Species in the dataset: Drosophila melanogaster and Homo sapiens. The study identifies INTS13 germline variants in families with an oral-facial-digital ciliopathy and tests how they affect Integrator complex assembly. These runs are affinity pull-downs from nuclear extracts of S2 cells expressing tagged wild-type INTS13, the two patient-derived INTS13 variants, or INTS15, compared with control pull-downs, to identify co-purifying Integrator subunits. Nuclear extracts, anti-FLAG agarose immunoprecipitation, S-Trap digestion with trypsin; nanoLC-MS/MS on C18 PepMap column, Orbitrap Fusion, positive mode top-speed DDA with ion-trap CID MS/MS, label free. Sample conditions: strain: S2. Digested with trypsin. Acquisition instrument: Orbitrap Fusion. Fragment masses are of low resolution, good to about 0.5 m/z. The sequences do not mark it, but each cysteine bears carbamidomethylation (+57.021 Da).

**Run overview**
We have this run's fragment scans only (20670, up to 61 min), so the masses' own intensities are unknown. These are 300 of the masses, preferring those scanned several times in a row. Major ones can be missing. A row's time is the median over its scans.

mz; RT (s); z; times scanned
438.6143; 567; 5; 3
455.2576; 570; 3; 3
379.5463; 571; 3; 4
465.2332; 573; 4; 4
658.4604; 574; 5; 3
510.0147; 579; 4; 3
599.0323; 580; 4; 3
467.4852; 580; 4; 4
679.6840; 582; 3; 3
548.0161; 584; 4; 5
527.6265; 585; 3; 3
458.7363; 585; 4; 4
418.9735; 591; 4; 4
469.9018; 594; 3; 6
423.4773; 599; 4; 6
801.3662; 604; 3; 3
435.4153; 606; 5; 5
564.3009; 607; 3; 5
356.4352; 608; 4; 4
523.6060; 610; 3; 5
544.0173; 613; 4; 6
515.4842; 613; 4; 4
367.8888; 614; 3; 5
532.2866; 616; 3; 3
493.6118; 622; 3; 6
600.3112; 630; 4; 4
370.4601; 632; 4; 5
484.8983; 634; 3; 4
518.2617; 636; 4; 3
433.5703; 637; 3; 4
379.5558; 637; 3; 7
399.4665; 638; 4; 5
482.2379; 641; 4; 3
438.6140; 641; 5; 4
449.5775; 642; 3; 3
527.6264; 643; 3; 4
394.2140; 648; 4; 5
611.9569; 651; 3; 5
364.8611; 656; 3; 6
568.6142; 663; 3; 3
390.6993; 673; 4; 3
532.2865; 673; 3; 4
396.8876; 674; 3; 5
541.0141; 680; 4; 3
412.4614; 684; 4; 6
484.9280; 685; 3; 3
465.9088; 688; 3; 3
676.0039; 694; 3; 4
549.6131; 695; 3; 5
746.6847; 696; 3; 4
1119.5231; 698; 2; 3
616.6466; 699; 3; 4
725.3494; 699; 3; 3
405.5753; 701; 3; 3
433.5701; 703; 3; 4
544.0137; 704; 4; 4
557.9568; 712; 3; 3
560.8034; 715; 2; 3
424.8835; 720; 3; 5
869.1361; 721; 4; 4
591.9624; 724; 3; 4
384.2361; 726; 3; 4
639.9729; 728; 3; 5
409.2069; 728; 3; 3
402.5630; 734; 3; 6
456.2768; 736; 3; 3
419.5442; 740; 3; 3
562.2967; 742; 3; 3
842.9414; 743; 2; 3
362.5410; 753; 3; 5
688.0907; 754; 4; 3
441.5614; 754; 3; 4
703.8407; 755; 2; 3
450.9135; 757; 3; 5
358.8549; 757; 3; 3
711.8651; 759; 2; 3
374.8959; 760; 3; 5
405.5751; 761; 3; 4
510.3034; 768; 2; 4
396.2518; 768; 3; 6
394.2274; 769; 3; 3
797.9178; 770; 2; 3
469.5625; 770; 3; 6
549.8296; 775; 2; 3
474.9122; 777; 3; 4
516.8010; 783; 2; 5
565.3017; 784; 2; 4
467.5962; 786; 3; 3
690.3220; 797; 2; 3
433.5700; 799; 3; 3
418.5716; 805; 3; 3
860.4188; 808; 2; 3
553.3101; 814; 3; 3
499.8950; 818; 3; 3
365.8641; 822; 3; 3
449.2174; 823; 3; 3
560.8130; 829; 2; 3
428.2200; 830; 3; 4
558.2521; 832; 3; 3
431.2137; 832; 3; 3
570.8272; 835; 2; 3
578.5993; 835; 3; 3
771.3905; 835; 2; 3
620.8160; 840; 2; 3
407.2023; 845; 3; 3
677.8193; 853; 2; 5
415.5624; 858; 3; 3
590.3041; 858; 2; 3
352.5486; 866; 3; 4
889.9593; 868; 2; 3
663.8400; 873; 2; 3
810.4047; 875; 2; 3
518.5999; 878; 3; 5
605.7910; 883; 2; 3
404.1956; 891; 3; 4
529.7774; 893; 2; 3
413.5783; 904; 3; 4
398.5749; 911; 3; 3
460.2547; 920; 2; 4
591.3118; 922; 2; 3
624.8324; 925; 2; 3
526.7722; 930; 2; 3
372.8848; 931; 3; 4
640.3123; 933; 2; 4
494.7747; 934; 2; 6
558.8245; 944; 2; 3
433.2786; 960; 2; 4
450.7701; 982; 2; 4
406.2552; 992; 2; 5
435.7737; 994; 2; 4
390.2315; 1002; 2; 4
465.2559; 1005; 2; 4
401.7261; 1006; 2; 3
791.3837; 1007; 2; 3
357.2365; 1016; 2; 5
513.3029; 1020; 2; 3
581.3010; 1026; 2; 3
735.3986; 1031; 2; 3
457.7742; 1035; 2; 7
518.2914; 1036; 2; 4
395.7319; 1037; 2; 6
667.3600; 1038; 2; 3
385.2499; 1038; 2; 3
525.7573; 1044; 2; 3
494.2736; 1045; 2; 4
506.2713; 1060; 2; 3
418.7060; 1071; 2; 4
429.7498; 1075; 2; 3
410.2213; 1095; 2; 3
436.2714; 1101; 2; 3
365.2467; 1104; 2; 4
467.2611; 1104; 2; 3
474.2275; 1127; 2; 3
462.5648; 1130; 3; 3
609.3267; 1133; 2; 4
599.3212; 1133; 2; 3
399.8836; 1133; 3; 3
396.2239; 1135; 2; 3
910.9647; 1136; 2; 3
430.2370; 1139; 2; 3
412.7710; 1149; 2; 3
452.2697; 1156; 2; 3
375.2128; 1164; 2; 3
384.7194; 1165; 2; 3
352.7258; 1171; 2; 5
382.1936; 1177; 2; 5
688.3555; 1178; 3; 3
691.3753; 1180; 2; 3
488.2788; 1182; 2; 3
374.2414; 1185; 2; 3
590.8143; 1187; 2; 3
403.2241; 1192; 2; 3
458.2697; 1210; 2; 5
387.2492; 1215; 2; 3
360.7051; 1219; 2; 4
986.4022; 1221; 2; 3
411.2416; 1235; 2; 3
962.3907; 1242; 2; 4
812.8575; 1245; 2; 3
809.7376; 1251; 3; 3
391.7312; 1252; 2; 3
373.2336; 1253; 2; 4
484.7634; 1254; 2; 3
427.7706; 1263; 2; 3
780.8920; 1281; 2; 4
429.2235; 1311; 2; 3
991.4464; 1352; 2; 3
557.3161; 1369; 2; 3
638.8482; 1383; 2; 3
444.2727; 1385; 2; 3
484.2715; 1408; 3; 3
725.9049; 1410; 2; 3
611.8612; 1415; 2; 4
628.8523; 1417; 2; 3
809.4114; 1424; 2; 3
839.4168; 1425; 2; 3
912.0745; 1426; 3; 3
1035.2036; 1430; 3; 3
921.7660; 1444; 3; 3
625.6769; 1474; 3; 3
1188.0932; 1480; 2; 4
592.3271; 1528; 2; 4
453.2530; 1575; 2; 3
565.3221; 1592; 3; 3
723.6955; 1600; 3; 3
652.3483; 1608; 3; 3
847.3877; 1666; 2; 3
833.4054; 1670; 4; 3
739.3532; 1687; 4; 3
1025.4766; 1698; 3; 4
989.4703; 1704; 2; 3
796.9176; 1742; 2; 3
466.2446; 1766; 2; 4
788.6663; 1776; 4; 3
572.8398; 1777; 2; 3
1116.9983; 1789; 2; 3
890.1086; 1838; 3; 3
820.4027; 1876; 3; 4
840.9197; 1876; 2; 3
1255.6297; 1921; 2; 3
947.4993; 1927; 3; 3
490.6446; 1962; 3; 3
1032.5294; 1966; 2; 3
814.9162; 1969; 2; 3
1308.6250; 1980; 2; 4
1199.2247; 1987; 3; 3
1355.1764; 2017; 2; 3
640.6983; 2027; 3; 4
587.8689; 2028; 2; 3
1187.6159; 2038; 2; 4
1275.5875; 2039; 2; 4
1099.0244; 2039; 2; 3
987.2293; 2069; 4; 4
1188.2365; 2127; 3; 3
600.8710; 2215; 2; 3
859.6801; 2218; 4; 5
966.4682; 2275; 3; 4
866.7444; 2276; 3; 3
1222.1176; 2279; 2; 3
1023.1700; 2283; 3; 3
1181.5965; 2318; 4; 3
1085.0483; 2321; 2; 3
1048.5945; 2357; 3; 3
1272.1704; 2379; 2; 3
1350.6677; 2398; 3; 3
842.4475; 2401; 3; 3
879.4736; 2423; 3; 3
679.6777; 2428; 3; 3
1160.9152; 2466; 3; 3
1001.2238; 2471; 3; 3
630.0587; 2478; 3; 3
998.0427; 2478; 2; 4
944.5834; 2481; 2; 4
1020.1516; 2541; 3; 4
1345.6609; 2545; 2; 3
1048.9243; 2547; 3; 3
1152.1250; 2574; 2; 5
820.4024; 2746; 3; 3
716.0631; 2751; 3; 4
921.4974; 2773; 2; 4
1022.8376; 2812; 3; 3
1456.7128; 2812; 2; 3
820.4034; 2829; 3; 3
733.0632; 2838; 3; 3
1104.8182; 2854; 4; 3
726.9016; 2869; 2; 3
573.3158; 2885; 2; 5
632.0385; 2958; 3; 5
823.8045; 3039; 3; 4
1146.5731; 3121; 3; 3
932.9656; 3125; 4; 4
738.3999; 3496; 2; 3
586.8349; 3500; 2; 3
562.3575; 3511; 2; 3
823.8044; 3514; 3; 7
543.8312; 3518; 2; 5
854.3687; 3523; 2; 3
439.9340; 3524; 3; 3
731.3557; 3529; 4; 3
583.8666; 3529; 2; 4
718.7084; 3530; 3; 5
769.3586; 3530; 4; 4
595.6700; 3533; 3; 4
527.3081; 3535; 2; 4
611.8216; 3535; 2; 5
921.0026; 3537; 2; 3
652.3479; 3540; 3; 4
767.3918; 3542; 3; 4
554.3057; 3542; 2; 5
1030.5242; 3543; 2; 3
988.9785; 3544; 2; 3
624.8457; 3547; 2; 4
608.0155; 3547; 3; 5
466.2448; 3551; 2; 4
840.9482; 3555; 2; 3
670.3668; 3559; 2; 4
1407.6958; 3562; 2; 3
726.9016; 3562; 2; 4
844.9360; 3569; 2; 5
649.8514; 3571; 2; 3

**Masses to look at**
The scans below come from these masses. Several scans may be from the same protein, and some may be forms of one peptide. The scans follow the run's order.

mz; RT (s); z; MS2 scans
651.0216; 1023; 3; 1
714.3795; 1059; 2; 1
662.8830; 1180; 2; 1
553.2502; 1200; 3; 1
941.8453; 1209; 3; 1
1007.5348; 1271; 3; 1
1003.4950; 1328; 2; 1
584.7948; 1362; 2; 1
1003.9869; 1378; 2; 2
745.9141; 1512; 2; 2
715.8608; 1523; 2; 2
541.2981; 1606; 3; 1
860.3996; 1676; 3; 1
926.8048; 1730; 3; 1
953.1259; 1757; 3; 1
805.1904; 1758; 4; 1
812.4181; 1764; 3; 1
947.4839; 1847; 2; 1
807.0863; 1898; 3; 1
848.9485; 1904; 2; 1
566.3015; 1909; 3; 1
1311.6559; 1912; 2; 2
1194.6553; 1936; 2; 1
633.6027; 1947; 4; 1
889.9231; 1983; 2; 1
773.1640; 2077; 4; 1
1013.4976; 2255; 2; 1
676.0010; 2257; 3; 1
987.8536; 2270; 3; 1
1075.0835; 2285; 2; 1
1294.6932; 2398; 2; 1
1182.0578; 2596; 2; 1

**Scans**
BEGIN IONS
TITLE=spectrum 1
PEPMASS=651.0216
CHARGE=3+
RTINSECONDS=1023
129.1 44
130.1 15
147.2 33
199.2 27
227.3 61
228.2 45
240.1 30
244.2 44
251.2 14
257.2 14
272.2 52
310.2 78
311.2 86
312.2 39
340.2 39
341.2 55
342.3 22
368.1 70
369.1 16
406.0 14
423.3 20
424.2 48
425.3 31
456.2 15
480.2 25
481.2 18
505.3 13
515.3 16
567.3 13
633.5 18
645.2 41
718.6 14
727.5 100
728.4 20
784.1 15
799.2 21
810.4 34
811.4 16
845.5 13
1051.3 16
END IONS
Labelled peaks: 147.2 [y1 +K], 244.2 [y2 +P], 810.4 [y7], 406.0 [y7^2], 456.2 [y8^2 +T], 727.5 [y13^2], 784.1 [y14^2 +L], 257.2 [b2 +QQ], 718.6 [y13-18^2], 240.1 [b2-17], 368.1 [b3-17], 480.2 [b4-18], 845.5 [b15-18^2], 567.3 [a5], 129.1 [y1-18 or b2^2], 645.2 [p-18^3], 369.1 [b3-17+i], 811.4 [y7+i]
ID: QQQLPTEQSTPIKVEPK (good)
Source protein: Protein lin-54 homolog (mip120, A1Z9E2)

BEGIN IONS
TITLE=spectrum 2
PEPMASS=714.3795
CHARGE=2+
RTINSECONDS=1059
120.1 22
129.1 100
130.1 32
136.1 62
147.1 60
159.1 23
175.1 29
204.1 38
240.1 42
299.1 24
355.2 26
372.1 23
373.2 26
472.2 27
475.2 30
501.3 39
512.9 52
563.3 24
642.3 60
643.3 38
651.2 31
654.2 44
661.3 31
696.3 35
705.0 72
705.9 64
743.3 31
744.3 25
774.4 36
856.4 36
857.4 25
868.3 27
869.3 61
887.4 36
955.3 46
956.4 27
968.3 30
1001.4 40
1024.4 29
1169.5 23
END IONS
Labelled peaks: 147.1 [y1 +K], 204.1 [y2 +G], 475.2 [y5 +ASL], 661.3 [y7 +AD], 774.4 [y8 +L], 887.4 [y9 +L], 563.3 [y11^2 +TH], 642.3 [y13^2 +SA], 654.2 [b7], 1024.4 [b11], 129.1 [y1-18], 299.1 [y3-18], 512.9 [y10^2 or b11^2], 705.0 [p-18^2]
ID: GSSATHLLADASLGK (firm)
Source protein: PNUTSDm protein (PNUTS, Q70HU3)

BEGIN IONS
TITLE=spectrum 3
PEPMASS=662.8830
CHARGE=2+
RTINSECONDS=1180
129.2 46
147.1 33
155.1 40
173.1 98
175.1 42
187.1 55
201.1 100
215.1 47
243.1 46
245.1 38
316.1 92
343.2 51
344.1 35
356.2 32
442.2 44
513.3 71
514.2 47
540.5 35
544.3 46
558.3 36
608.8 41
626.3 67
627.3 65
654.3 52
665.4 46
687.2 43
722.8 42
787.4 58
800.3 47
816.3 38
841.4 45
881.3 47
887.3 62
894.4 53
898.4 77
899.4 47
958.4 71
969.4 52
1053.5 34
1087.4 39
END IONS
Labelled peaks: 147.1 [y1 +K], 544.3 [y5], 841.4 [y8 +PSL], 898.4 [y9 +G], 969.4 [y10 +A], 356.2 [b3 +INQ], 894.4 [b9], 899.4 [y9+i]
ID: INQAGPSLLVNAK (firm)
Source protein: Protein lin-54 homolog (mip120, A1Z9E2)

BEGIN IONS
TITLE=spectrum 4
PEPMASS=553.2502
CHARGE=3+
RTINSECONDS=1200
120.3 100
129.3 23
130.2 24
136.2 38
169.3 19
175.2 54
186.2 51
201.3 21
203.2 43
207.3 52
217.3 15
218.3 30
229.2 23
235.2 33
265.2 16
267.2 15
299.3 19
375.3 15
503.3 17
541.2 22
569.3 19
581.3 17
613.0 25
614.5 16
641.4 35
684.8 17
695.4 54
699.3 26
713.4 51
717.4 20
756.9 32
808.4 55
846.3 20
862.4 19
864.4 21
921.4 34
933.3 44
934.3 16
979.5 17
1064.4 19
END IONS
Labelled peaks: 218.3 [y2 +AK], 541.2 [y5 +HAD], 699.3 [y7 +SA], 846.3 [y8 +F], 933.3 [y9 +S], 1064.4 [y10 +M], 614.5 [y11^2 +Y], 120.3 [imm. F], 136.2 [imm. Y], 934.3 [y9+i]
ID: MAVEYMSFSAHADAK (firm)
Source protein: Integrator complex subunit 11 (IntS11, Q9VAH9)

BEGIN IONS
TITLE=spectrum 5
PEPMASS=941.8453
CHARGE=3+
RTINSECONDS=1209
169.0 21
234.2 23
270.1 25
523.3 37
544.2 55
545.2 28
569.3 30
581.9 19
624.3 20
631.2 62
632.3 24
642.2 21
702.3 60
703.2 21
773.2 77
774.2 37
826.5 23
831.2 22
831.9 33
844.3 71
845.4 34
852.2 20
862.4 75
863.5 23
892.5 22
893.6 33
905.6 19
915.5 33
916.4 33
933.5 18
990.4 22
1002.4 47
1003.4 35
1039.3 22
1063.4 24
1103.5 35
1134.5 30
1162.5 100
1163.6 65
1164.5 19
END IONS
Labelled peaks: 234.2 [y2 +SK], 544.2 [y6], 631.2 [y7 +S], 702.3 [y8 +A], 773.2 [y9 +A], 844.3 [y10 +A], 915.5 [y11 +A], 1002.4 [y12 +S], 1103.5 [y13 +T], 831.9 [y19^2], 569.3 [b5], 905.6 [b9], 1063.4 [b11 +TG], 1162.5 [b12 +V], 581.9 [b12^2], 990.4 [b21^2], 632.3 [y7+i], 703.2 [y8+i], 774.2 [y9+i], 845.4 [y10+i], 1003.4 [y12+i], 1163.6 [b12+i]
ID: ITVVRPPAATGVPATSTTTSAAAASPAAASK (good)
Source protein: Protein lin-54 homolog (mip120, A1Z9E2)

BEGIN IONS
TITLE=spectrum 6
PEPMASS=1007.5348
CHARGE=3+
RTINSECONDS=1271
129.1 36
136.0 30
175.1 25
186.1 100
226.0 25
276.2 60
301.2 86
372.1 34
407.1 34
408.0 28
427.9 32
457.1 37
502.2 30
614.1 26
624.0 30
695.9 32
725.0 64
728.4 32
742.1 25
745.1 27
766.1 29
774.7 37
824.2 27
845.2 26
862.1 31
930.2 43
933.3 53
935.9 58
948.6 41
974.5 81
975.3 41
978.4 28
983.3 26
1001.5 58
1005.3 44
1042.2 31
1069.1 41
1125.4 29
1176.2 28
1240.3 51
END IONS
Labelled peaks: 301.2 [y3 +PGK], 372.1 [y4 +A], 728.4 [y8], 948.6 [y21^2], 1005.3 [y22^2 +L], 1069.1 [y23^2 +Q], 1176.2 [y25^2 +TI], 1240.3 [y26^2 +Q], 186.1 [b2 +GQ], 129.1 [y1-18], 614.1 [y7 or y14^2], 745.1 [y24-18^3 or y24-17^3], 1125.4 [b11 or y24^2], 1001.5 [p-18^3]
ID: GQVGTVQTIQLRPSLSAGSGQGAVNNGAAPGK (good)
Source protein: Ada2a-containing complex component 3, isoform D (Atac3, M9NFF9)

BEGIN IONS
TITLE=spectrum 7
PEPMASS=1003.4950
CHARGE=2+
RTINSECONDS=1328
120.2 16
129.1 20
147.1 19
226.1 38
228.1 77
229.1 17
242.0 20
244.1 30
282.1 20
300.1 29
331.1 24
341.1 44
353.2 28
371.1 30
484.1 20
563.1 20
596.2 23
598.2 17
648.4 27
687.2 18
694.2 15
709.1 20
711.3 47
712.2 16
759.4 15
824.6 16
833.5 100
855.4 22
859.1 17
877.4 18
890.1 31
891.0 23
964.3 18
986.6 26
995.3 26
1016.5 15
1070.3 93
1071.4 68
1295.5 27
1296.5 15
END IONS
Labelled peaks: 147.1 [y1 +K], 244.1 [y2 +P], 331.1 [y3 +S], 687.2 [y6 +NEL], 1070.3 [y10], 1295.5 [y12 +PQ], 648.4 [y12^2], 833.5 [y16^2], 890.1 [y17^2 +L], 228.1 [b2 +LN], 341.1 [b3 +L], 711.3 [b7], 129.1 [y1-18], 226.1 [y2-18], 694.2 [b7-17], 1016.5 [b10-17], 712.2 [b7+i], 1071.4 [y10+i], 1296.5 [y12+i]
ID: LNLPDSAPQPNGDNELSPK (firm)
Source protein: Protein suppressor of forked (su(f), P25991)

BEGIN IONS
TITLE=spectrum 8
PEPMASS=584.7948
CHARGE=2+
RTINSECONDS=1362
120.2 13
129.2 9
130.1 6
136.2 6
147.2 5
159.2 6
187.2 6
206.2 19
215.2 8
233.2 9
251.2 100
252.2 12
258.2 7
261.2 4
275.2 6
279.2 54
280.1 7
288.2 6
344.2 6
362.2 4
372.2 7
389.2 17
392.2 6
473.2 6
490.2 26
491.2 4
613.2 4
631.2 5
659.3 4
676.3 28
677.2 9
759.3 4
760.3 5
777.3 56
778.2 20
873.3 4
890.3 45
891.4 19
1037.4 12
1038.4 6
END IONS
Labelled peaks: 147.2 [y1 +K], 275.2 [y2 +Q], 389.2 [y3 +N], 490.2 [y4 +T], 676.3 [y5 +W], 777.3 [y6 +T], 890.3 [y7 +I], 1037.4 [y8 +F], 279.2 [b2 +MF], 392.2 [b3 +I], 129.2 [y1-18], 258.2 [y2-17], 372.2 [y3-17], 473.2 [y4-17], 659.3 [y5-17], 759.3 [y6-18], 760.3 [y6-17], 873.3 [y7-17], 261.2 [b2-18], 251.2 [a2], 120.2 [imm. F], 159.2 [imm. W], 491.2 [y4+i], 677.2 [y5+i], 778.2 [y6+i], 891.4 [y7+i], 1038.4 [y8+i]
ID: MFITWTNQK (firm)
Source protein: Integrator complex subunit 11 (IntS11, Q9VAH9)

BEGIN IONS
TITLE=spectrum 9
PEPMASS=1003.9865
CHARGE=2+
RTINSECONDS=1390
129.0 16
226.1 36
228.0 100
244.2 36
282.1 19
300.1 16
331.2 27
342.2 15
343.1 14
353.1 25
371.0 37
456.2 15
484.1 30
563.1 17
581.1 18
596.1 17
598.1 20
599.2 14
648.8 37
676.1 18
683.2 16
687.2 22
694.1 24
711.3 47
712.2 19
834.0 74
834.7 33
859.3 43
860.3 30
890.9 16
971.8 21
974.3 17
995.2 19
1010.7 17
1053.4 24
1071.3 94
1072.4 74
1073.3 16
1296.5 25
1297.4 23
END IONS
Against scan 7, the neutral mass is about 0.98 Da heavier. Recurring here: that scan's b2, b7, y2, y3, y6, y12^2 and y16^2.
Labelled peaks: 244.2 [y2 +PK], 331.2 [y3 +S], 687.2 [y6 +NEL], 859.3 [y8 +GD], 974.3 [y9 +N[+0.9840]], 1071.3 [y10 +P], 1296.5 [y12 +PQ], 648.8 [y12^2], 834.0 [y16^2], 228.0 [b2 +LN], 711.3 [b7], 129.0 [y1-18], 226.1 [y2-18], 1053.4 [y10-18], 694.1 [b7-17], 683.2 [a7], 712.2 [b7+i], 860.3 [y8+i], 1072.4 [y10+i], 1297.4 [y12+i]
ID: LNLPDSAPQPN[+0.9840]GDNELSPK (good)
Source protein: Protein suppressor of forked (su(f), P25991)

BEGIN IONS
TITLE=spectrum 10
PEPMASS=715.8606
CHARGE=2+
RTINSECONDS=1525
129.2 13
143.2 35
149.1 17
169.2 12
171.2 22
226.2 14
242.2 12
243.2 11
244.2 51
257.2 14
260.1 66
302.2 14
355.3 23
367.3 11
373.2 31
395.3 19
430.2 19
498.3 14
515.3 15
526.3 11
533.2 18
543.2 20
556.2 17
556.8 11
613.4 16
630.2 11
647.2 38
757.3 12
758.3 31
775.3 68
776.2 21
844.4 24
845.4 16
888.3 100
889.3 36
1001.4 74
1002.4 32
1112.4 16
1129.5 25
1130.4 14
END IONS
Labelled peaks: 244.2 [y2 +PK], 373.2 [y3 +E], 533.2 [y4 +C], 647.2 [y5 +N], 775.3 [y6 +Q], 888.3 [y7 +I], 1001.4 [y8 +L], 1129.5 [y9 +Q], 171.2 [b2 +GI], 302.2 [b3 +M], 430.2 [b4 +Q], 543.2 [b5 +L], 129.2 [y1-18], 226.2 [y2-18], 355.3 [y3-18], 630.2 [y5-17], 757.3 [y6-18], 1112.4 [y9-17], 526.3 [b5-17], 143.2 [a2], 515.3 [a5 or y4-18], 776.2 [y6+i], 889.3 [y7+i], 1002.4 [y8+i], 1130.4 [y9+i]
ID: GIMQLIQNCEPK (firm)
Source protein: Integrator complex subunit 11 (IntS11, Q9VAH9)

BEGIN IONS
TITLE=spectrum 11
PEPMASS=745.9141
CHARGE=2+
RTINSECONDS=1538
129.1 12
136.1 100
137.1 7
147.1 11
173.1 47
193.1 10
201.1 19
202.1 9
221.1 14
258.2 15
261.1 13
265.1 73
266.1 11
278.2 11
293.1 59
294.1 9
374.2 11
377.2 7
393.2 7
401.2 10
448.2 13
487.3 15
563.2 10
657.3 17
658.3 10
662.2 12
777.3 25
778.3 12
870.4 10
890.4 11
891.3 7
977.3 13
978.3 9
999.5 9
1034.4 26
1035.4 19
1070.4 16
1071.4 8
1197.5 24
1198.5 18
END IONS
Labelled peaks: 147.1 [y1 +K], 261.1 [y2 +N], 374.2 [y3 +L], 487.3 [y4 +I], 657.3 [y6 +GI], 870.4 [y8 +NV], 999.5 [y9 +E], 201.1 [b2 +SI], 258.2 [b3 +G], 129.1 [y1-18], 173.1 [a2], 393.2 [a4], 136.1 [imm. Y], 658.3 [y6+i]
ID: SIGYAENVGIILNK (firm)
Source protein: Protein suppressor of forked (su(f), P25991)

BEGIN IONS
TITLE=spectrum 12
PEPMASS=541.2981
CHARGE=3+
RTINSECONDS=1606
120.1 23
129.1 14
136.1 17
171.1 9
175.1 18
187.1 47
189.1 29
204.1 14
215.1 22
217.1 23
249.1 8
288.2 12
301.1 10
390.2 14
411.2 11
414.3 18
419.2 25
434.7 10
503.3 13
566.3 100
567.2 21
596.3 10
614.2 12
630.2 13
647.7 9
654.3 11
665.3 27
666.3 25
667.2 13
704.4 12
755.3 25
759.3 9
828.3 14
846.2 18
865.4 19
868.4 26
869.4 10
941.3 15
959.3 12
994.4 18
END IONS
Labelled peaks: 204.1 [y2 +GK], 390.2 [y4 +AD], 503.3 [y5 +L], 301.1 [b3 +KDG], 414.3 [b4 +L], 614.2 [b6 +IS], 129.1 [y1-18], 187.1 [y2-17], 136.1 [imm. Y]
ID: KDGLISLTQYLADGK (firm)
Source protein: CLIP-associating protein (chb, Q9NBD7)

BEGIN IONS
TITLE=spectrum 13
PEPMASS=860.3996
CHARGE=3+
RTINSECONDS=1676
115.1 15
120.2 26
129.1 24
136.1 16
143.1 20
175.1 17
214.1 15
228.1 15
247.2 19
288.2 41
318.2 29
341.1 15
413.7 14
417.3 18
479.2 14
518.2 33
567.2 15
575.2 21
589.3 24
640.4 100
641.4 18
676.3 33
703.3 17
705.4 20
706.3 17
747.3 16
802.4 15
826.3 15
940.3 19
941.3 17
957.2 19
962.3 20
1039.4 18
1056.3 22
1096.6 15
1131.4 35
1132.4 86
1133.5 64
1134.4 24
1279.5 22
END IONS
Labelled peaks: 318.2 [y3 +GNK], 417.3 [y4 +V], 518.2 [y5 +T], 575.2 [y6 +G], 288.2 [y6^2], 703.3 [y7 +Q], 802.4 [y8 +V], 962.3 [y9 +C], 1279.5 [y12 +PGY], 640.4 [y12^2], 826.3 [b7], 413.7 [b7^2], 957.2 [b8 +M], 479.2 [b8^2], 1056.3 [b9 +V], 1131.4 [b20^2], 129.1 [y1-18], 940.3 [b8-17], 1039.4 [b9-17], 136.1 [imm. Y]
ID: WAPNENNMVIMPGYCVQGTVGNK (firm)
Source protein: Integrator complex subunit 11 (IntS11, Q9VAH9)

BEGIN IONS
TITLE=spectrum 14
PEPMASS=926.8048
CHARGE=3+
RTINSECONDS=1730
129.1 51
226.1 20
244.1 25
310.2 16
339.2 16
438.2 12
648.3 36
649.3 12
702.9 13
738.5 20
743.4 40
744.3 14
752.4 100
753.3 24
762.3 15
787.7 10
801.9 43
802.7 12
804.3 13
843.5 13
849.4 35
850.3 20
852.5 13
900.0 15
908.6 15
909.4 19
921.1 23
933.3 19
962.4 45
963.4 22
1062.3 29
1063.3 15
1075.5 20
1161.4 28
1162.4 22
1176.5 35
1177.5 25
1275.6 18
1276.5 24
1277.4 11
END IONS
Labelled peaks: 310.2 [y2 +YK], 438.2 [y3 +Q], 648.3 [y5 +PL], 762.3 [y6 +N], 849.4 [y7 +S], 962.4 [y8 +I], 1075.5 [y9 +I], 1176.5 [y10 +T], 1275.6 [y11 +V], 804.3 [b7], 933.3 [b8 +E], 1062.3 [b9 +E], 1161.4 [b10 +V], 1276.5 [b11 +D], 702.9 [b12^2 +K], 801.9 [b14^2 +VV], 852.5 [b15^2 +T], 909.4 [b16^2 +I], 843.5 [b15-18^2], 900.0 [b16-18^2], 129.1 [a1 or y1-18], 743.4 [b20^3 or b13-18^2], 752.4 [b13^2 or y13^2], 921.1 [p-18^3], 649.3 [y5+i], 850.3 [y7+i], 963.4 [y8+i], 1063.3 [b9+i], 1162.4 [b10+i], 1177.5 [y10+i], 1277.4 [b11+i]
ID: RAGECTEEEVDKVVTIISNPLQYK (firm)
Source protein: Small ribosomal subunit protein uS13 (RpS18, P41094)

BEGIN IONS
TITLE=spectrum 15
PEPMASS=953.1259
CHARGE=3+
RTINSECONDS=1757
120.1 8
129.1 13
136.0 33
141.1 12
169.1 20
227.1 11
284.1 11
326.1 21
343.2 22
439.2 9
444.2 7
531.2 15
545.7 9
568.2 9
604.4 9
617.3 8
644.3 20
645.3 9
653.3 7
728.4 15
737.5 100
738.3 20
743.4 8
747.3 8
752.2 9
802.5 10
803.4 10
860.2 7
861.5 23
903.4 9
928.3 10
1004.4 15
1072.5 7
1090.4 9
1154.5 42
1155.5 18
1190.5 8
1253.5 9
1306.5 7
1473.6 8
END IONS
Labelled peaks: 343.2 [y3 +PVK], 444.2 [y4 +T], 531.2 [y5 +S], 644.3 [y6 +I], 743.4 [y7 +V], 903.4 [y8 +C], 1004.4 [y9 +T], 1190.5 [y11 +GE], 653.3 [y12^2 +N[+0.9840]], 1473.6 [y14 +PA], 737.5 [y14^2], 747.3 [b6], 860.2 [b7 +L], 1090.4 [b9 +ET], 545.7 [b9^2], 1253.5 [b10 +Y], 1306.5 [b23^2], 129.1 [y1-18], 326.1 [y3-17], 728.4 [y14-18^2], 1072.5 [b9-18], 120.1 [imm. F], 136.0 [imm. Y], 645.3 [y6+i]
ID: IKDEFNLETYMPAN[+0.9840]GETCVISTPVK (good)
Source protein: Integrator complex subunit 11 (IntS11, Q9VAH9)

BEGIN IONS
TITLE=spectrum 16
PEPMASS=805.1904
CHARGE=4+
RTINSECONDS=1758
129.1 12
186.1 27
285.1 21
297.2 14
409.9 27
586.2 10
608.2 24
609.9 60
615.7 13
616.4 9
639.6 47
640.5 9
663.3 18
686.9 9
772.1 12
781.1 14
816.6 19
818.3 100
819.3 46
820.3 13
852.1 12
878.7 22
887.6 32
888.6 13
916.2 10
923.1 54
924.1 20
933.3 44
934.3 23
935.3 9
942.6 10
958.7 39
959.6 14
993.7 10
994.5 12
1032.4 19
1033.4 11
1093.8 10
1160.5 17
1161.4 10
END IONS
Labelled peaks: 608.2 [y6], 818.3 [y8 +PL], 409.9 [y8^2], 933.3 [y9 +D], 1032.4 [y10 +V], 1160.5 [y12 +GA], 616.4 [y13^2 +A], 186.1 [b2 +AN], 285.1 [b3 +V], 887.6 [b17^2], 923.1 [b18^2 +A], 958.7 [b19^2 +A], 639.6 [b19^3], 994.5 [b20^2 +A], 663.3 [b20^3], 686.9 [b21^3 +A], 1093.8 [b23^2 +GA], 878.7 [b17-18^2], 819.3 [y8+i], 934.3 [y9+i], 1033.4 [y10+i], 1161.4 [y12+i]
ID: ANVPAKPLFEVLKPPATAAAAGAVDPLGGMTSR (good)
Source protein: Protein lin-54 homolog (mip120, A1Z9E2)

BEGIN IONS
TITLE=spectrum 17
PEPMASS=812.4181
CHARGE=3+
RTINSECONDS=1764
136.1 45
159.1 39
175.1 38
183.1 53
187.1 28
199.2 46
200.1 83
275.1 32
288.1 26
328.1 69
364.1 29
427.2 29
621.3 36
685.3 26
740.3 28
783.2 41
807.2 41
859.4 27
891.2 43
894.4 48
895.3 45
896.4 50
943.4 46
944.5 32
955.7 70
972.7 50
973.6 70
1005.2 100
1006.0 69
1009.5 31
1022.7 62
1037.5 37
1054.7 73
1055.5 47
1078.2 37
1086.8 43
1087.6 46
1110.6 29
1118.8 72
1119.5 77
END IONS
Labelled peaks: 175.1 [y1 +R], 288.1 [y2 +I], 621.3 [y5 +SVM[+15.9949]], 807.2 [y6 +W], 894.4 [y7 +S], 891.2 [y14^2], 955.7 [y15^2 +E], 1005.2 [y16^2 +V], 1054.7 [y17^2 +V], 1118.8 [y18^2 +Q], 200.1 [b2 +AQ], 328.1 [b3 +Q], 427.2 [b4 +V], 740.3 [a7 or y18-18^3], 136.1 [imm. Y], 159.1 [imm. W]
ID: AQQVVELRPYDIESWSVM[+15.9949]IR (firm)
Source protein: Protein suppressor of forked (su(f), P25991)

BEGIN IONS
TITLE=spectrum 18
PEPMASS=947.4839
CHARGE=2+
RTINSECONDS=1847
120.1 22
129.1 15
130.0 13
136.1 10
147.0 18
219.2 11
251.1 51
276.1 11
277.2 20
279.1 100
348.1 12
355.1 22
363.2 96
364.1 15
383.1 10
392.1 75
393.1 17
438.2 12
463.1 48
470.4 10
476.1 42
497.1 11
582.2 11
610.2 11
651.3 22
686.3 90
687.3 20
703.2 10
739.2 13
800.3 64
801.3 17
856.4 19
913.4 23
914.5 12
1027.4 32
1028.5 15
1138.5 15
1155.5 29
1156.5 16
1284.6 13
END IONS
Labelled peaks: 147.0 [y1 +K], 276.1 [y2 +E], 363.2 [y3 +S], 476.1 [y4 +I], 686.3 [y6 +PI], 800.3 [y7 +N], 913.4 [y8 +I], 1027.4 [y9 +N], 1155.5 [y10 +Q], 1284.6 [y11 +E], 279.1 [b2 +DY], 392.1 [b3 +I], 463.1 [b4 +A], 610.2 [b5 +F], 739.2 [b6 +E], 129.1 [y1-18], 1138.5 [y10-17], 251.1 [a2], 582.2 [a5], 120.1 [imm. F], 136.1 [imm. Y], 393.1 [b3+i], 687.3 [y6+i], 801.3 [y7+i], 914.5 [y8+i], 1028.5 [y9+i], 1156.5 [y10+i]
ID: DYIAFEQNINPIISEK (firm)
Source protein: Protein suppressor of forked (su(f), P25991)

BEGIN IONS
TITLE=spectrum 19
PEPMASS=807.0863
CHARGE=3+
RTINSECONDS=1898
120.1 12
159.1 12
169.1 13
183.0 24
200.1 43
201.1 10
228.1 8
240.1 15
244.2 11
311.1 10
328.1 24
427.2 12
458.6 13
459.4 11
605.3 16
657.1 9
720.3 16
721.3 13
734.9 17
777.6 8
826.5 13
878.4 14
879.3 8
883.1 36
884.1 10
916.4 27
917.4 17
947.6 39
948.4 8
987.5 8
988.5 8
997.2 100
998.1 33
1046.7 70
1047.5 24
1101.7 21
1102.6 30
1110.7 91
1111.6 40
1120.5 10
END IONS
Compared with scan 17, the neutral mass is about 16.00 Da lighter. Recurring here: that scan's b2, b3 and b4. Shifted by that mass, divided by the ion's charge: that scan's y5 to 605.3, y7 to 878.4, y14^2 to 883.1, y15^2 to 947.6, y16^2 to 997.2.
Labelled peaks: 605.3 [y5], 878.4 [y7 +SW], 1120.5 [y9 +IE], 826.5 [y13^2], 883.1 [y14^2 +L], 947.6 [y15^2 +E], 997.2 [y16^2 +V], 1046.7 [y17^2 +V], 1110.7 [y18^2 +Q], 200.1 [b2 +AQ], 328.1 [b3 +Q], 427.2 [b4 +V], 1102.6 [y9-18], 1101.7 [y18-18^2], 183.0 [b2-17], 311.1 [b3-17], 159.1 [imm. W], 879.3 [y7+i]
ID: AQQVVELRPYDIESWSVMIR (good)
Source protein: Protein suppressor of forked (su(f), P25991)

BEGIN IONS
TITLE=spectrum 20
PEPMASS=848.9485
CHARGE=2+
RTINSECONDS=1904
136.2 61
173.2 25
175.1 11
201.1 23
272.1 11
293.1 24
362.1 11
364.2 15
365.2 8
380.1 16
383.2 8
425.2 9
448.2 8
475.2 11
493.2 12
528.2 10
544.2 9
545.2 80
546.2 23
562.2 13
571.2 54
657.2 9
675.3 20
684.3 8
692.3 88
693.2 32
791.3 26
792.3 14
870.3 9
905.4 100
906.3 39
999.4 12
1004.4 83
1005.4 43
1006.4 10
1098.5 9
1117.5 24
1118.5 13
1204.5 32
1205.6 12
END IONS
Labelled peaks: 175.1 [y1 +R], 448.2 [y4 +TTA], 545.2 [y5 +P], 692.3 [y6 +F], 791.3 [y7 +V], 905.4 [y8 +N], 1004.4 [y9 +V], 1117.5 [y10 +L], 1204.5 [y11 +S], 201.1 [b2 +SL], 364.2 [b3 +Y], 493.2 [b4 +E], 528.2 [y5-17], 475.2 [b4-18], 562.2 [b5-18], 173.2 [a2], 675.3 [b6-18 or y6-17], 136.2 [imm. Y], 546.2 [y5+i], 1118.5 [y10+i], 1205.6 [y11+i]
ID: SLYESLVNVFPTTAR (firm)
Source protein: Protein suppressor of forked (su(f), P25991)

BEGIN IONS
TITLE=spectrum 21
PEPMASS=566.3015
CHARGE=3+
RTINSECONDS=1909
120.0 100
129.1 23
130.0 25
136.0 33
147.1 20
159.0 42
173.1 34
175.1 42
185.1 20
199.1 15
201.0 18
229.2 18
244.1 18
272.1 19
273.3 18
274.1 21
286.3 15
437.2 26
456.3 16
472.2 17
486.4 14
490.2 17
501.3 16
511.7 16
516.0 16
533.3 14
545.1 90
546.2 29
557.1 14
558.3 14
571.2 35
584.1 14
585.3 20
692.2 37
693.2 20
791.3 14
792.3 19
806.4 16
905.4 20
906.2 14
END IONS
Same neutral mass as scan 20, at another charge and at about the same time. The peaks in common include that scan's b2, y1, y5, y6, y7 and y8.
Labelled peaks: 175.1 [y1 +R], 545.1 [y5], 273.3 [y5^2], 692.2 [y6 +F], 791.3 [y7 +V], 905.4 [y8 +N], 201.0 [b2 +SL], 792.3 [b7], 173.1 [a2], 120.0 [imm. F], 136.0 [imm. Y], 546.2 [y5+i], 906.2 [y8+i]
ID: SLYESLVNVFPTTAR (firm)
Source protein: Protein suppressor of forked (su(f), P25991)

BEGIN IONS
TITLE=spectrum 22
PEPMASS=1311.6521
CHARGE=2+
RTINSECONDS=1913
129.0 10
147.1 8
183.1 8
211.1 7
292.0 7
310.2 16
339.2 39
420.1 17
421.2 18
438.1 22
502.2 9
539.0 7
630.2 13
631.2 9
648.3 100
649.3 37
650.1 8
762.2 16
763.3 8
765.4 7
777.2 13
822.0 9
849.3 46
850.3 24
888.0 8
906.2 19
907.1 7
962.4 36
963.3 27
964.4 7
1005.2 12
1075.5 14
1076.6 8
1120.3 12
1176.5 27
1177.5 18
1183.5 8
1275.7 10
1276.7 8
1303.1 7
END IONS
Compared with scan 14, the neutral mass is about 156.10 Da lighter. Recurring here: scan 14's y3, y5, y6, y7, y8, y9, y10 and y11. Moved by the same mass: that scan's b8 to 777.2 (b7 here), b9 to 906.2 (b8 here), b10 to 1005.2 (b9 here), b11 to 1120.3 (b10 here).
Labelled peaks: 147.1 [y1 +K], 310.2 [y2 +Y], 438.1 [y3 +Q], 648.3 [y5 +PL], 762.2 [y6 +N], 849.3 [y7 +S], 962.4 [y8 +I], 1075.5 [y9 +I], 1176.5 [y10 +T], 1275.7 [y11 +V], 1183.5 [y20^2], 129.0 [b2 +AG], 777.2 [b7], 906.2 [b8 +E], 1005.2 [b9 +V], 1120.3 [b10 +D], 292.0 [y2-18], 420.1 [y3-18], 421.2 [y3-17], 630.2 [y5-18], 765.4 [b14-18^2], 649.3 [y5+i], 763.3 [y6+i], 850.3 [y7+i], 907.1 [b8+i], 963.3 [y8+i], 1076.6 [y9+i], 1177.5 [y10+i], 1276.7 [y11+i]
ID: AGECTEEEVDKVVTIISNPLQYK (firm)
Source protein: Small ribosomal subunit protein uS13 (RpS18, P41094)

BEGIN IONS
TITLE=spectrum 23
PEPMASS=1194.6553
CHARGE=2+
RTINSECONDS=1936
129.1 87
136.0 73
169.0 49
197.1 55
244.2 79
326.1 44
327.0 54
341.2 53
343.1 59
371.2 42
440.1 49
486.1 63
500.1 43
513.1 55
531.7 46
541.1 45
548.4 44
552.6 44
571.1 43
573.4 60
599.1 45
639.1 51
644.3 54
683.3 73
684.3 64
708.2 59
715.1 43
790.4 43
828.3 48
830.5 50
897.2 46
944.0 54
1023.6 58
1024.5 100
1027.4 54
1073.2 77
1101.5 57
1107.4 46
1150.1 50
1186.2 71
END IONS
Labelled peaks: 244.2 [y2 +PK], 486.1 [y4 +IE], 573.4 [y5 +S], 644.3 [y6 +A], 715.1 [y7 +A], 828.3 [y8 +L], 1101.5 [y11 +SDA], 683.3 [b6], 1027.4 [b9 +ETN], 129.1 [y1-18]
ID: KIQTLVETNLFSDALAASIEPK (good)
Source protein: PNUTSDm protein (PNUTS, Q70HU3)

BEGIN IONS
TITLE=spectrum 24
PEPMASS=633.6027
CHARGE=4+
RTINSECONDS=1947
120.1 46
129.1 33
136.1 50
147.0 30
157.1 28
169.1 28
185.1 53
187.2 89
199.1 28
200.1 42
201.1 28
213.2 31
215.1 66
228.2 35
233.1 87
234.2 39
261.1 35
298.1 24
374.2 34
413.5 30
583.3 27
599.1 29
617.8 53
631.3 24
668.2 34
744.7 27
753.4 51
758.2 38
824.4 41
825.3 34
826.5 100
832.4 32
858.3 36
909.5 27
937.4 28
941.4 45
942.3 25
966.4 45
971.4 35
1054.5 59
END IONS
Labelled peaks: 147.0 [y1 +K], 583.3 [y5], 753.4 [y7 +GL], 824.4 [y8 +A], 937.4 [y9 +I], 744.7 [y14^2], 261.1 [b2 +M[+15.9949]L], 374.2 [b3 +L], 129.1 [y1-18], 120.1 [a1], 233.1 [a2], 909.5 [y17^2 or b17-18^2]
ID: M[+15.9949]LLNILEAEHTDVVIAGLHVLSK (firm)
Source protein: CLIP-associating protein (chb, Q9NBD7)

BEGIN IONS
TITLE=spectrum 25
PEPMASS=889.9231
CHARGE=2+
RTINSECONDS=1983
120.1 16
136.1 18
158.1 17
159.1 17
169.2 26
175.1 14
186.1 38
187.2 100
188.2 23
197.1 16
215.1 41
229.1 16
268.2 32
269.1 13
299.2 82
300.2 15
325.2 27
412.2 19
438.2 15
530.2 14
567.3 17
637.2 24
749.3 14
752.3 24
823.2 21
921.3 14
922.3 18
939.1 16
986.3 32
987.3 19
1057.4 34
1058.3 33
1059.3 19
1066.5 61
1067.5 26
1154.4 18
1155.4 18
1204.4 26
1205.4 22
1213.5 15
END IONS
Labelled peaks: 175.1 [y1 +R], 637.2 [y5], 752.3 [y6 +D], 823.2 [y7 +A], 986.3 [y8 +Y], 1057.4 [y9 +A], 1204.4 [y10 +F], 186.1 [b2 +NA], 299.2 [b3 +L], 412.2 [b4 +L], 158.1 [a2 or y1-17], 120.1 [imm. F], 136.1 [imm. Y], 987.3 [y8+i], 1205.4 [y10+i]
ID: NALLYFAYADFEEGR (firm)
Source protein: Protein suppressor of forked (su(f), P25991)

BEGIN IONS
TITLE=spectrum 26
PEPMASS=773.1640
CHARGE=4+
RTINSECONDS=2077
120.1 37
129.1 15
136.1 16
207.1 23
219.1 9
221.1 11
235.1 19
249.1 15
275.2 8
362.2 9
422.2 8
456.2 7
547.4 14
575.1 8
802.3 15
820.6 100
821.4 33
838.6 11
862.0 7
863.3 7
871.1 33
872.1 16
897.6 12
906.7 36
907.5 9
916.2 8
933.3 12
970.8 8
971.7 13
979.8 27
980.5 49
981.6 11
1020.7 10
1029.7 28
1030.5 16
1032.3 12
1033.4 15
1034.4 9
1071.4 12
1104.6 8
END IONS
Labelled peaks: 275.2 [y2 +KK], 422.2 [y3 +F], 863.3 [y7], 1033.4 [y9 +GL], 1104.6 [y10 +A], 820.6 [y15^2], 547.4 [y15^3], 871.1 [y16^2 +T], 906.7 [y17^2 +A], 980.5 [y18^2 +F], 1029.7 [y19^2 +V], 838.6 [y24^3], 235.1 [b2 +AY], 802.3 [b8], 933.3 [b9 +M], 1032.3 [b10 +V], 862.0 [y16-18^2], 897.6 [y17-18^2], 916.2 [b9-17], 207.1 [a2], 120.1 [imm. F], 136.1 [imm. Y], 1034.4 [y9+i]
ID: AYIDNPGAMVVFATPGMLHAGLSLQIFKK (firm)
Source protein: Integrator complex subunit 11 (IntS11, Q9VAH9)

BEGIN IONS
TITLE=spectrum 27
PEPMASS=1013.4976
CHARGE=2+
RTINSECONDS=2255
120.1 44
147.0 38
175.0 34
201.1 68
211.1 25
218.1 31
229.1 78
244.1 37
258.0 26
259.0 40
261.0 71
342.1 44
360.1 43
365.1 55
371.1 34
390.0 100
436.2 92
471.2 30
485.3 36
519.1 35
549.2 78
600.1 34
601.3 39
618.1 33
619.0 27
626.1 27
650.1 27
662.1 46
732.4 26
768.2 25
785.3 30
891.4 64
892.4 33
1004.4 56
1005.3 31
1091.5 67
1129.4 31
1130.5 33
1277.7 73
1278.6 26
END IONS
Labelled peaks: 147.0 [y1 +K], 218.1 [y2 +A], 365.1 [y3 +F], 436.2 [y4 +A], 549.2 [y5 +I], 662.1 [y6 +I], 891.4 [y8 +TQ], 1091.5 [y10 +SL], 1277.7 [y12 +GE], 229.1 [b2 +EV], 360.1 [b3 +M], 618.1 [b5 +EE], 211.1 [b2-18], 342.1 [b3-18], 471.2 [b4-18], 600.1 [b5-18], 201.1 [a2], 120.1 [imm. F], 892.4 [y8+i], 1278.6 [y12+i]
ID: EVMEEMGESLTQIIAFAK (firm)
Source protein: Protein lin-54 homolog (mip120, A1Z9E2)

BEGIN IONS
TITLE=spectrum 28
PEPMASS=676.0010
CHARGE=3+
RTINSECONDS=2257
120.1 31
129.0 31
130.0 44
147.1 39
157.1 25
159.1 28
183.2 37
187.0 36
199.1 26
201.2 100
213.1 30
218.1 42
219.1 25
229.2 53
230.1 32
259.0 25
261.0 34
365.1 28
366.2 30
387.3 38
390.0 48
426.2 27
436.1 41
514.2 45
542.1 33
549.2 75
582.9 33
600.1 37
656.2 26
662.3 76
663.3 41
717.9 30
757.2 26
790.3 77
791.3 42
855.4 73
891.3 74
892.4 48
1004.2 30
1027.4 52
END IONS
The same neutral mass as scan 27, at another charge and at about the same time. Recurring here: scan 27's b2, y1, y2, y3, y4, y5, y6 and y8.
Labelled peaks: 147.1 [y1 +K], 218.1 [y2 +A], 365.1 [y3 +F], 183.2 [y3^2], 436.1 [y4 +A], 549.2 [y5 +I], 662.3 [y6 +I], 790.3 [y7 +Q], 891.3 [y8 +T], 229.2 [b2 +EV], 129.0 [y1-18], 201.2 [a2], 120.1 [imm. F], 663.3 [y6+i], 791.3 [y7+i], 892.4 [y8+i]
ID: EVMEEMGESLTQIIAFAK (firm)
Source protein: Protein lin-54 homolog (mip120, A1Z9E2)

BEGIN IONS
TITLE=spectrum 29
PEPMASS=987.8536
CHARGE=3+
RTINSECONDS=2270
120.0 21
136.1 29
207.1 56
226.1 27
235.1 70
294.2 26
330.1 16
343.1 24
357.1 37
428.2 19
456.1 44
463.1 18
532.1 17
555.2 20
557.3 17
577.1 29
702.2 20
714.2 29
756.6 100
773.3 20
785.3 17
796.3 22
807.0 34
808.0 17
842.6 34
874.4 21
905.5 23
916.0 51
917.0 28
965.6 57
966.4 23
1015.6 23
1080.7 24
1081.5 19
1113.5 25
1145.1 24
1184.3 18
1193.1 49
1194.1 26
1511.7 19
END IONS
Compared with scan 26, this peptide measures about 128.09 Da lighter. Shared peaks include scan 26's b2. Moved by the same mass, divided by the ion's charge: that scan's y3 to 294.2 (y2 here), y9 to 905.5 (y8 here), y15^2 to 756.6 (y14^2 here), y16^2 to 807.0 (y15^2 here), y17^2 to 842.6 (y16^2 here).
Labelled peaks: 294.2 [y2 +FK], 905.5 [y8], 1113.5 [y10 +HA], 557.3 [y10^2], 1511.7 [y14], 756.6 [y14^2], 807.0 [y15^2 +T], 842.6 [y16^2 +A], 916.0 [y17^2 +F], 965.6 [y18^2 +V], 1080.7 [y20^2 +MV], 1145.1 [y22^2 +GA], 1193.1 [y23^2 +P], 235.1 [b2 +AY], 463.1 [b4 +ID], 577.1 [b5 +N], 330.1 [b3-18], 714.2 [b7-17], 785.3 [b8-17], 207.1 [a2], 120.0 [imm. F], 136.1 [imm. Y]
ID: AYIDNPGAMVVFATPGMLHAGLSLQIFK (good)
Source protein: Integrator complex subunit 11 (IntS11, Q9VAH9)

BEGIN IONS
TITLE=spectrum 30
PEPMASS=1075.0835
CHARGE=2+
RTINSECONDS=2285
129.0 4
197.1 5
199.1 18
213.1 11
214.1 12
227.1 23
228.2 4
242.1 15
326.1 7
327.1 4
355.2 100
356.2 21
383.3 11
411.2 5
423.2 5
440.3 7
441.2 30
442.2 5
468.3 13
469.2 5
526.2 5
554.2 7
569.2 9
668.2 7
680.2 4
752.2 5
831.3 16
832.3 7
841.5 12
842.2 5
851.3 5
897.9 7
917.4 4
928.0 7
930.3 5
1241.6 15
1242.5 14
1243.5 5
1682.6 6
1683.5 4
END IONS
Labelled peaks: 441.2 [y3 +YMK], 569.2 [y4 +Q], 668.2 [y5 +V], 831.3 [y6 +Y], 930.3 [y7 +V], 1241.6 [y10 +PTL], 841.5 [y14^2], 897.9 [y15^2 +L], 227.1 [b2 +LL], 355.2 [b3 +Q], 468.3 [b4 +L], 680.2 [b6 +PD], 129.0 [y1-18], 423.2 [y3-18], 199.1 [a2], 440.3 [a4], 356.2 [b3+i], 442.2 [y3+i], 469.2 [b4+i], 832.3 [y6+i], 1242.5 [y10+i]
ID: LLQLPDIDPTLVYVQYMK (firm)
Source protein: Protein suppressor of forked (su(f), P25991)

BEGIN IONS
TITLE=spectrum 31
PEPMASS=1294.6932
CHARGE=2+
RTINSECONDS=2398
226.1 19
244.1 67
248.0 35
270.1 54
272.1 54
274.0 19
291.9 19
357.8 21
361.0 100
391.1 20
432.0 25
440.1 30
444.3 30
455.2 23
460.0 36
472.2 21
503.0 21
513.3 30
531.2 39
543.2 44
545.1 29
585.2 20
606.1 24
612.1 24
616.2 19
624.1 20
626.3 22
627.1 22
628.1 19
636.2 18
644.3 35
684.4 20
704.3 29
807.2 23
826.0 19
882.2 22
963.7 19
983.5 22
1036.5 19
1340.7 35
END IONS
Labelled peaks: 244.1 [y2 +PK], 472.2 [y4 +DL], 543.2 [y5 +A], 983.5 [y9], 248.0 [b2 +SC], 361.0 [b3 +L], 460.0 [b4 +V], 531.2 [b5 +A], 644.3 [b6 +L], 807.2 [b7 +Y], 226.1 [y2-18], 455.2 [y4-17], 626.3 [b6-18], 616.2 [a6]
ID: SCLVALYNLNTPQMTLLLADLPK (firm)
Source protein: CLIP-associating protein (chb, Q9NBD7)

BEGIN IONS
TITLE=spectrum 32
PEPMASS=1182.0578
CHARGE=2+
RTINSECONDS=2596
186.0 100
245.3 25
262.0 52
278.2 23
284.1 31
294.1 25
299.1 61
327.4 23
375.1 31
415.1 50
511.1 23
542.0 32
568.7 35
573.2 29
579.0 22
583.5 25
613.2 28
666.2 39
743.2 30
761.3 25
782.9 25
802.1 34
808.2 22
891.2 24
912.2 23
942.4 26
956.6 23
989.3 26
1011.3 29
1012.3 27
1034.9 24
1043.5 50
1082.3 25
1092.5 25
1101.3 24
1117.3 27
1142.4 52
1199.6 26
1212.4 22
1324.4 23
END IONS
Labelled peaks: 262.0 [y2 +SR], 375.1 [y3 +I], 666.2 [y5 +CM], 1011.3 [y8 +TIM], 1324.4 [y11 +IEA], 186.0 [b2 +AN], 299.1 [b3 +I], 942.4 [y16-18^2], 808.2 [b7-17]
ID: ANIYFTDDVIEATIMCMISR (good)
Source protein: Protein lin-54 homolog (mip120, A1Z9E2)

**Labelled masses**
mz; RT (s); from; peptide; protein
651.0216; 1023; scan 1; QQQLPTEQSTPIKVEPK; mip120
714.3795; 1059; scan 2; GSSATHLLADASLGK; PNUTS
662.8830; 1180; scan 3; INQAGPSLLVNAK; mip120
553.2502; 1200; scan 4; MAVEYMSFSAHADAK; IntS11
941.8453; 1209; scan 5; ITVVRPPAATGVPATSTTTSAAAASPAAASK; mip120
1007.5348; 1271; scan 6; GQVGTVQTIQLRPSLSAGSGQGAVNNGAAPGK; Atac3
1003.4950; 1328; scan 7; LNLPDSAPQPNGDNELSPK; su(f)
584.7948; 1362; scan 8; MFITWTNQK; IntS11
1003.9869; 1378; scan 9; LNLPDSAPQPN[+0.9840]GDNELSPK; su(f)
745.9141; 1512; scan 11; SIGYAENVGIILNK; su(f)
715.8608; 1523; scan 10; GIMQLIQNCEPK; IntS11
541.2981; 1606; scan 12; KDGLISLTQYLADGK; chb
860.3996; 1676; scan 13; WAPNENNMVIMPGYCVQGTVGNK; IntS11
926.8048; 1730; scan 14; RAGECTEEEVDKVVTIISNPLQYK; RpS18
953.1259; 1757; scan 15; IKDEFNLETYMPAN[+0.9840]GETCVISTPVK; IntS11
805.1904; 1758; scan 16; ANVPAKPLFEVLKPPATAAAAGAVDPLGGMTSR; mip120
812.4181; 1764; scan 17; AQQVVELRPYDIESWSVM[+15.9949]IR; su(f)
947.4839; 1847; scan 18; DYIAFEQNINPIISEK; su(f)
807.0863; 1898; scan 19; AQQVVELRPYDIESWSVMIR; su(f)
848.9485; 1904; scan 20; SLYESLVNVFPTTAR; su(f)
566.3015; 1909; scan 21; SLYESLVNVFPTTAR; su(f)
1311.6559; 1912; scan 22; AGECTEEEVDKVVTIISNPLQYK; RpS18
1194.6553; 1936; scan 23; KIQTLVETNLFSDALAASIEPK; PNUTS
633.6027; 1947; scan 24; M[+15.9949]LLNILEAEHTDVVIAGLHVLSK; chb
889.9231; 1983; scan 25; NALLYFAYADFEEGR; su(f)
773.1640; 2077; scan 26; AYIDNPGAMVVFATPGMLHAGLSLQIFKK; IntS11
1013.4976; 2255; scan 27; EVMEEMGESLTQIIAFAK; mip120
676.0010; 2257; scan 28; EVMEEMGESLTQIIAFAK; mip120
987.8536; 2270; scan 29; AYIDNPGAMVVFATPGMLHAGLSLQIFK; IntS11
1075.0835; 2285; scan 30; LLQLPDIDPTLVYVQYMK; su(f)
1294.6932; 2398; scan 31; SCLVALYNLNTPQMTLLLADLPK; chb
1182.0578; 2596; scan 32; ANIYFTDDVIEATIMCMISR; mip120

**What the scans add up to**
- Scans 1, 3, 5, 16, 27, 28 and 32: 6 peptides of Protein lin-54 homolog (mip120, A1Z9E2). These scans cover residues 272-284, 429-459, 679-695, 705-737, 882-901 and 918-935 of its 950 residues.
- Scans 2 and 23: 2 peptides of PNUTSDm protein (PNUTS, Q70HU3). These scans cover residues 244-258 and 569-590 of its 1135 residues.
- Scans 4, 8, 10, 13, 15, 26 and 29: 7 peptides of Integrator complex subunit 11 (IntS11, Q9VAH9). These scans cover residues 281-289, 311-362, 382-408 and 427-451 of its 597 residues.
- Scans 7, 9, 11, 17, 18, 19, 20, 21, 25 and 30: 7 peptides of Protein suppressor of forked (su(f), P25991). These scans cover residues 22-41, 53-67, 190-205, 372-386, 399-416, 578-591 and 679-697 of its 765 residues.
- Scans 12, 24 and 31: 3 peptides of CLIP-associating protein (chb, Q9NBD7). These scans cover residues 856-870, 1030-1052 and 1298-1320 of its 1491 residues.
- Scans 14 and 22: 2 peptides of Small ribosomal subunit protein uS13 (RpS18, P41094). These scans cover residues 55-78 of its 152 residues.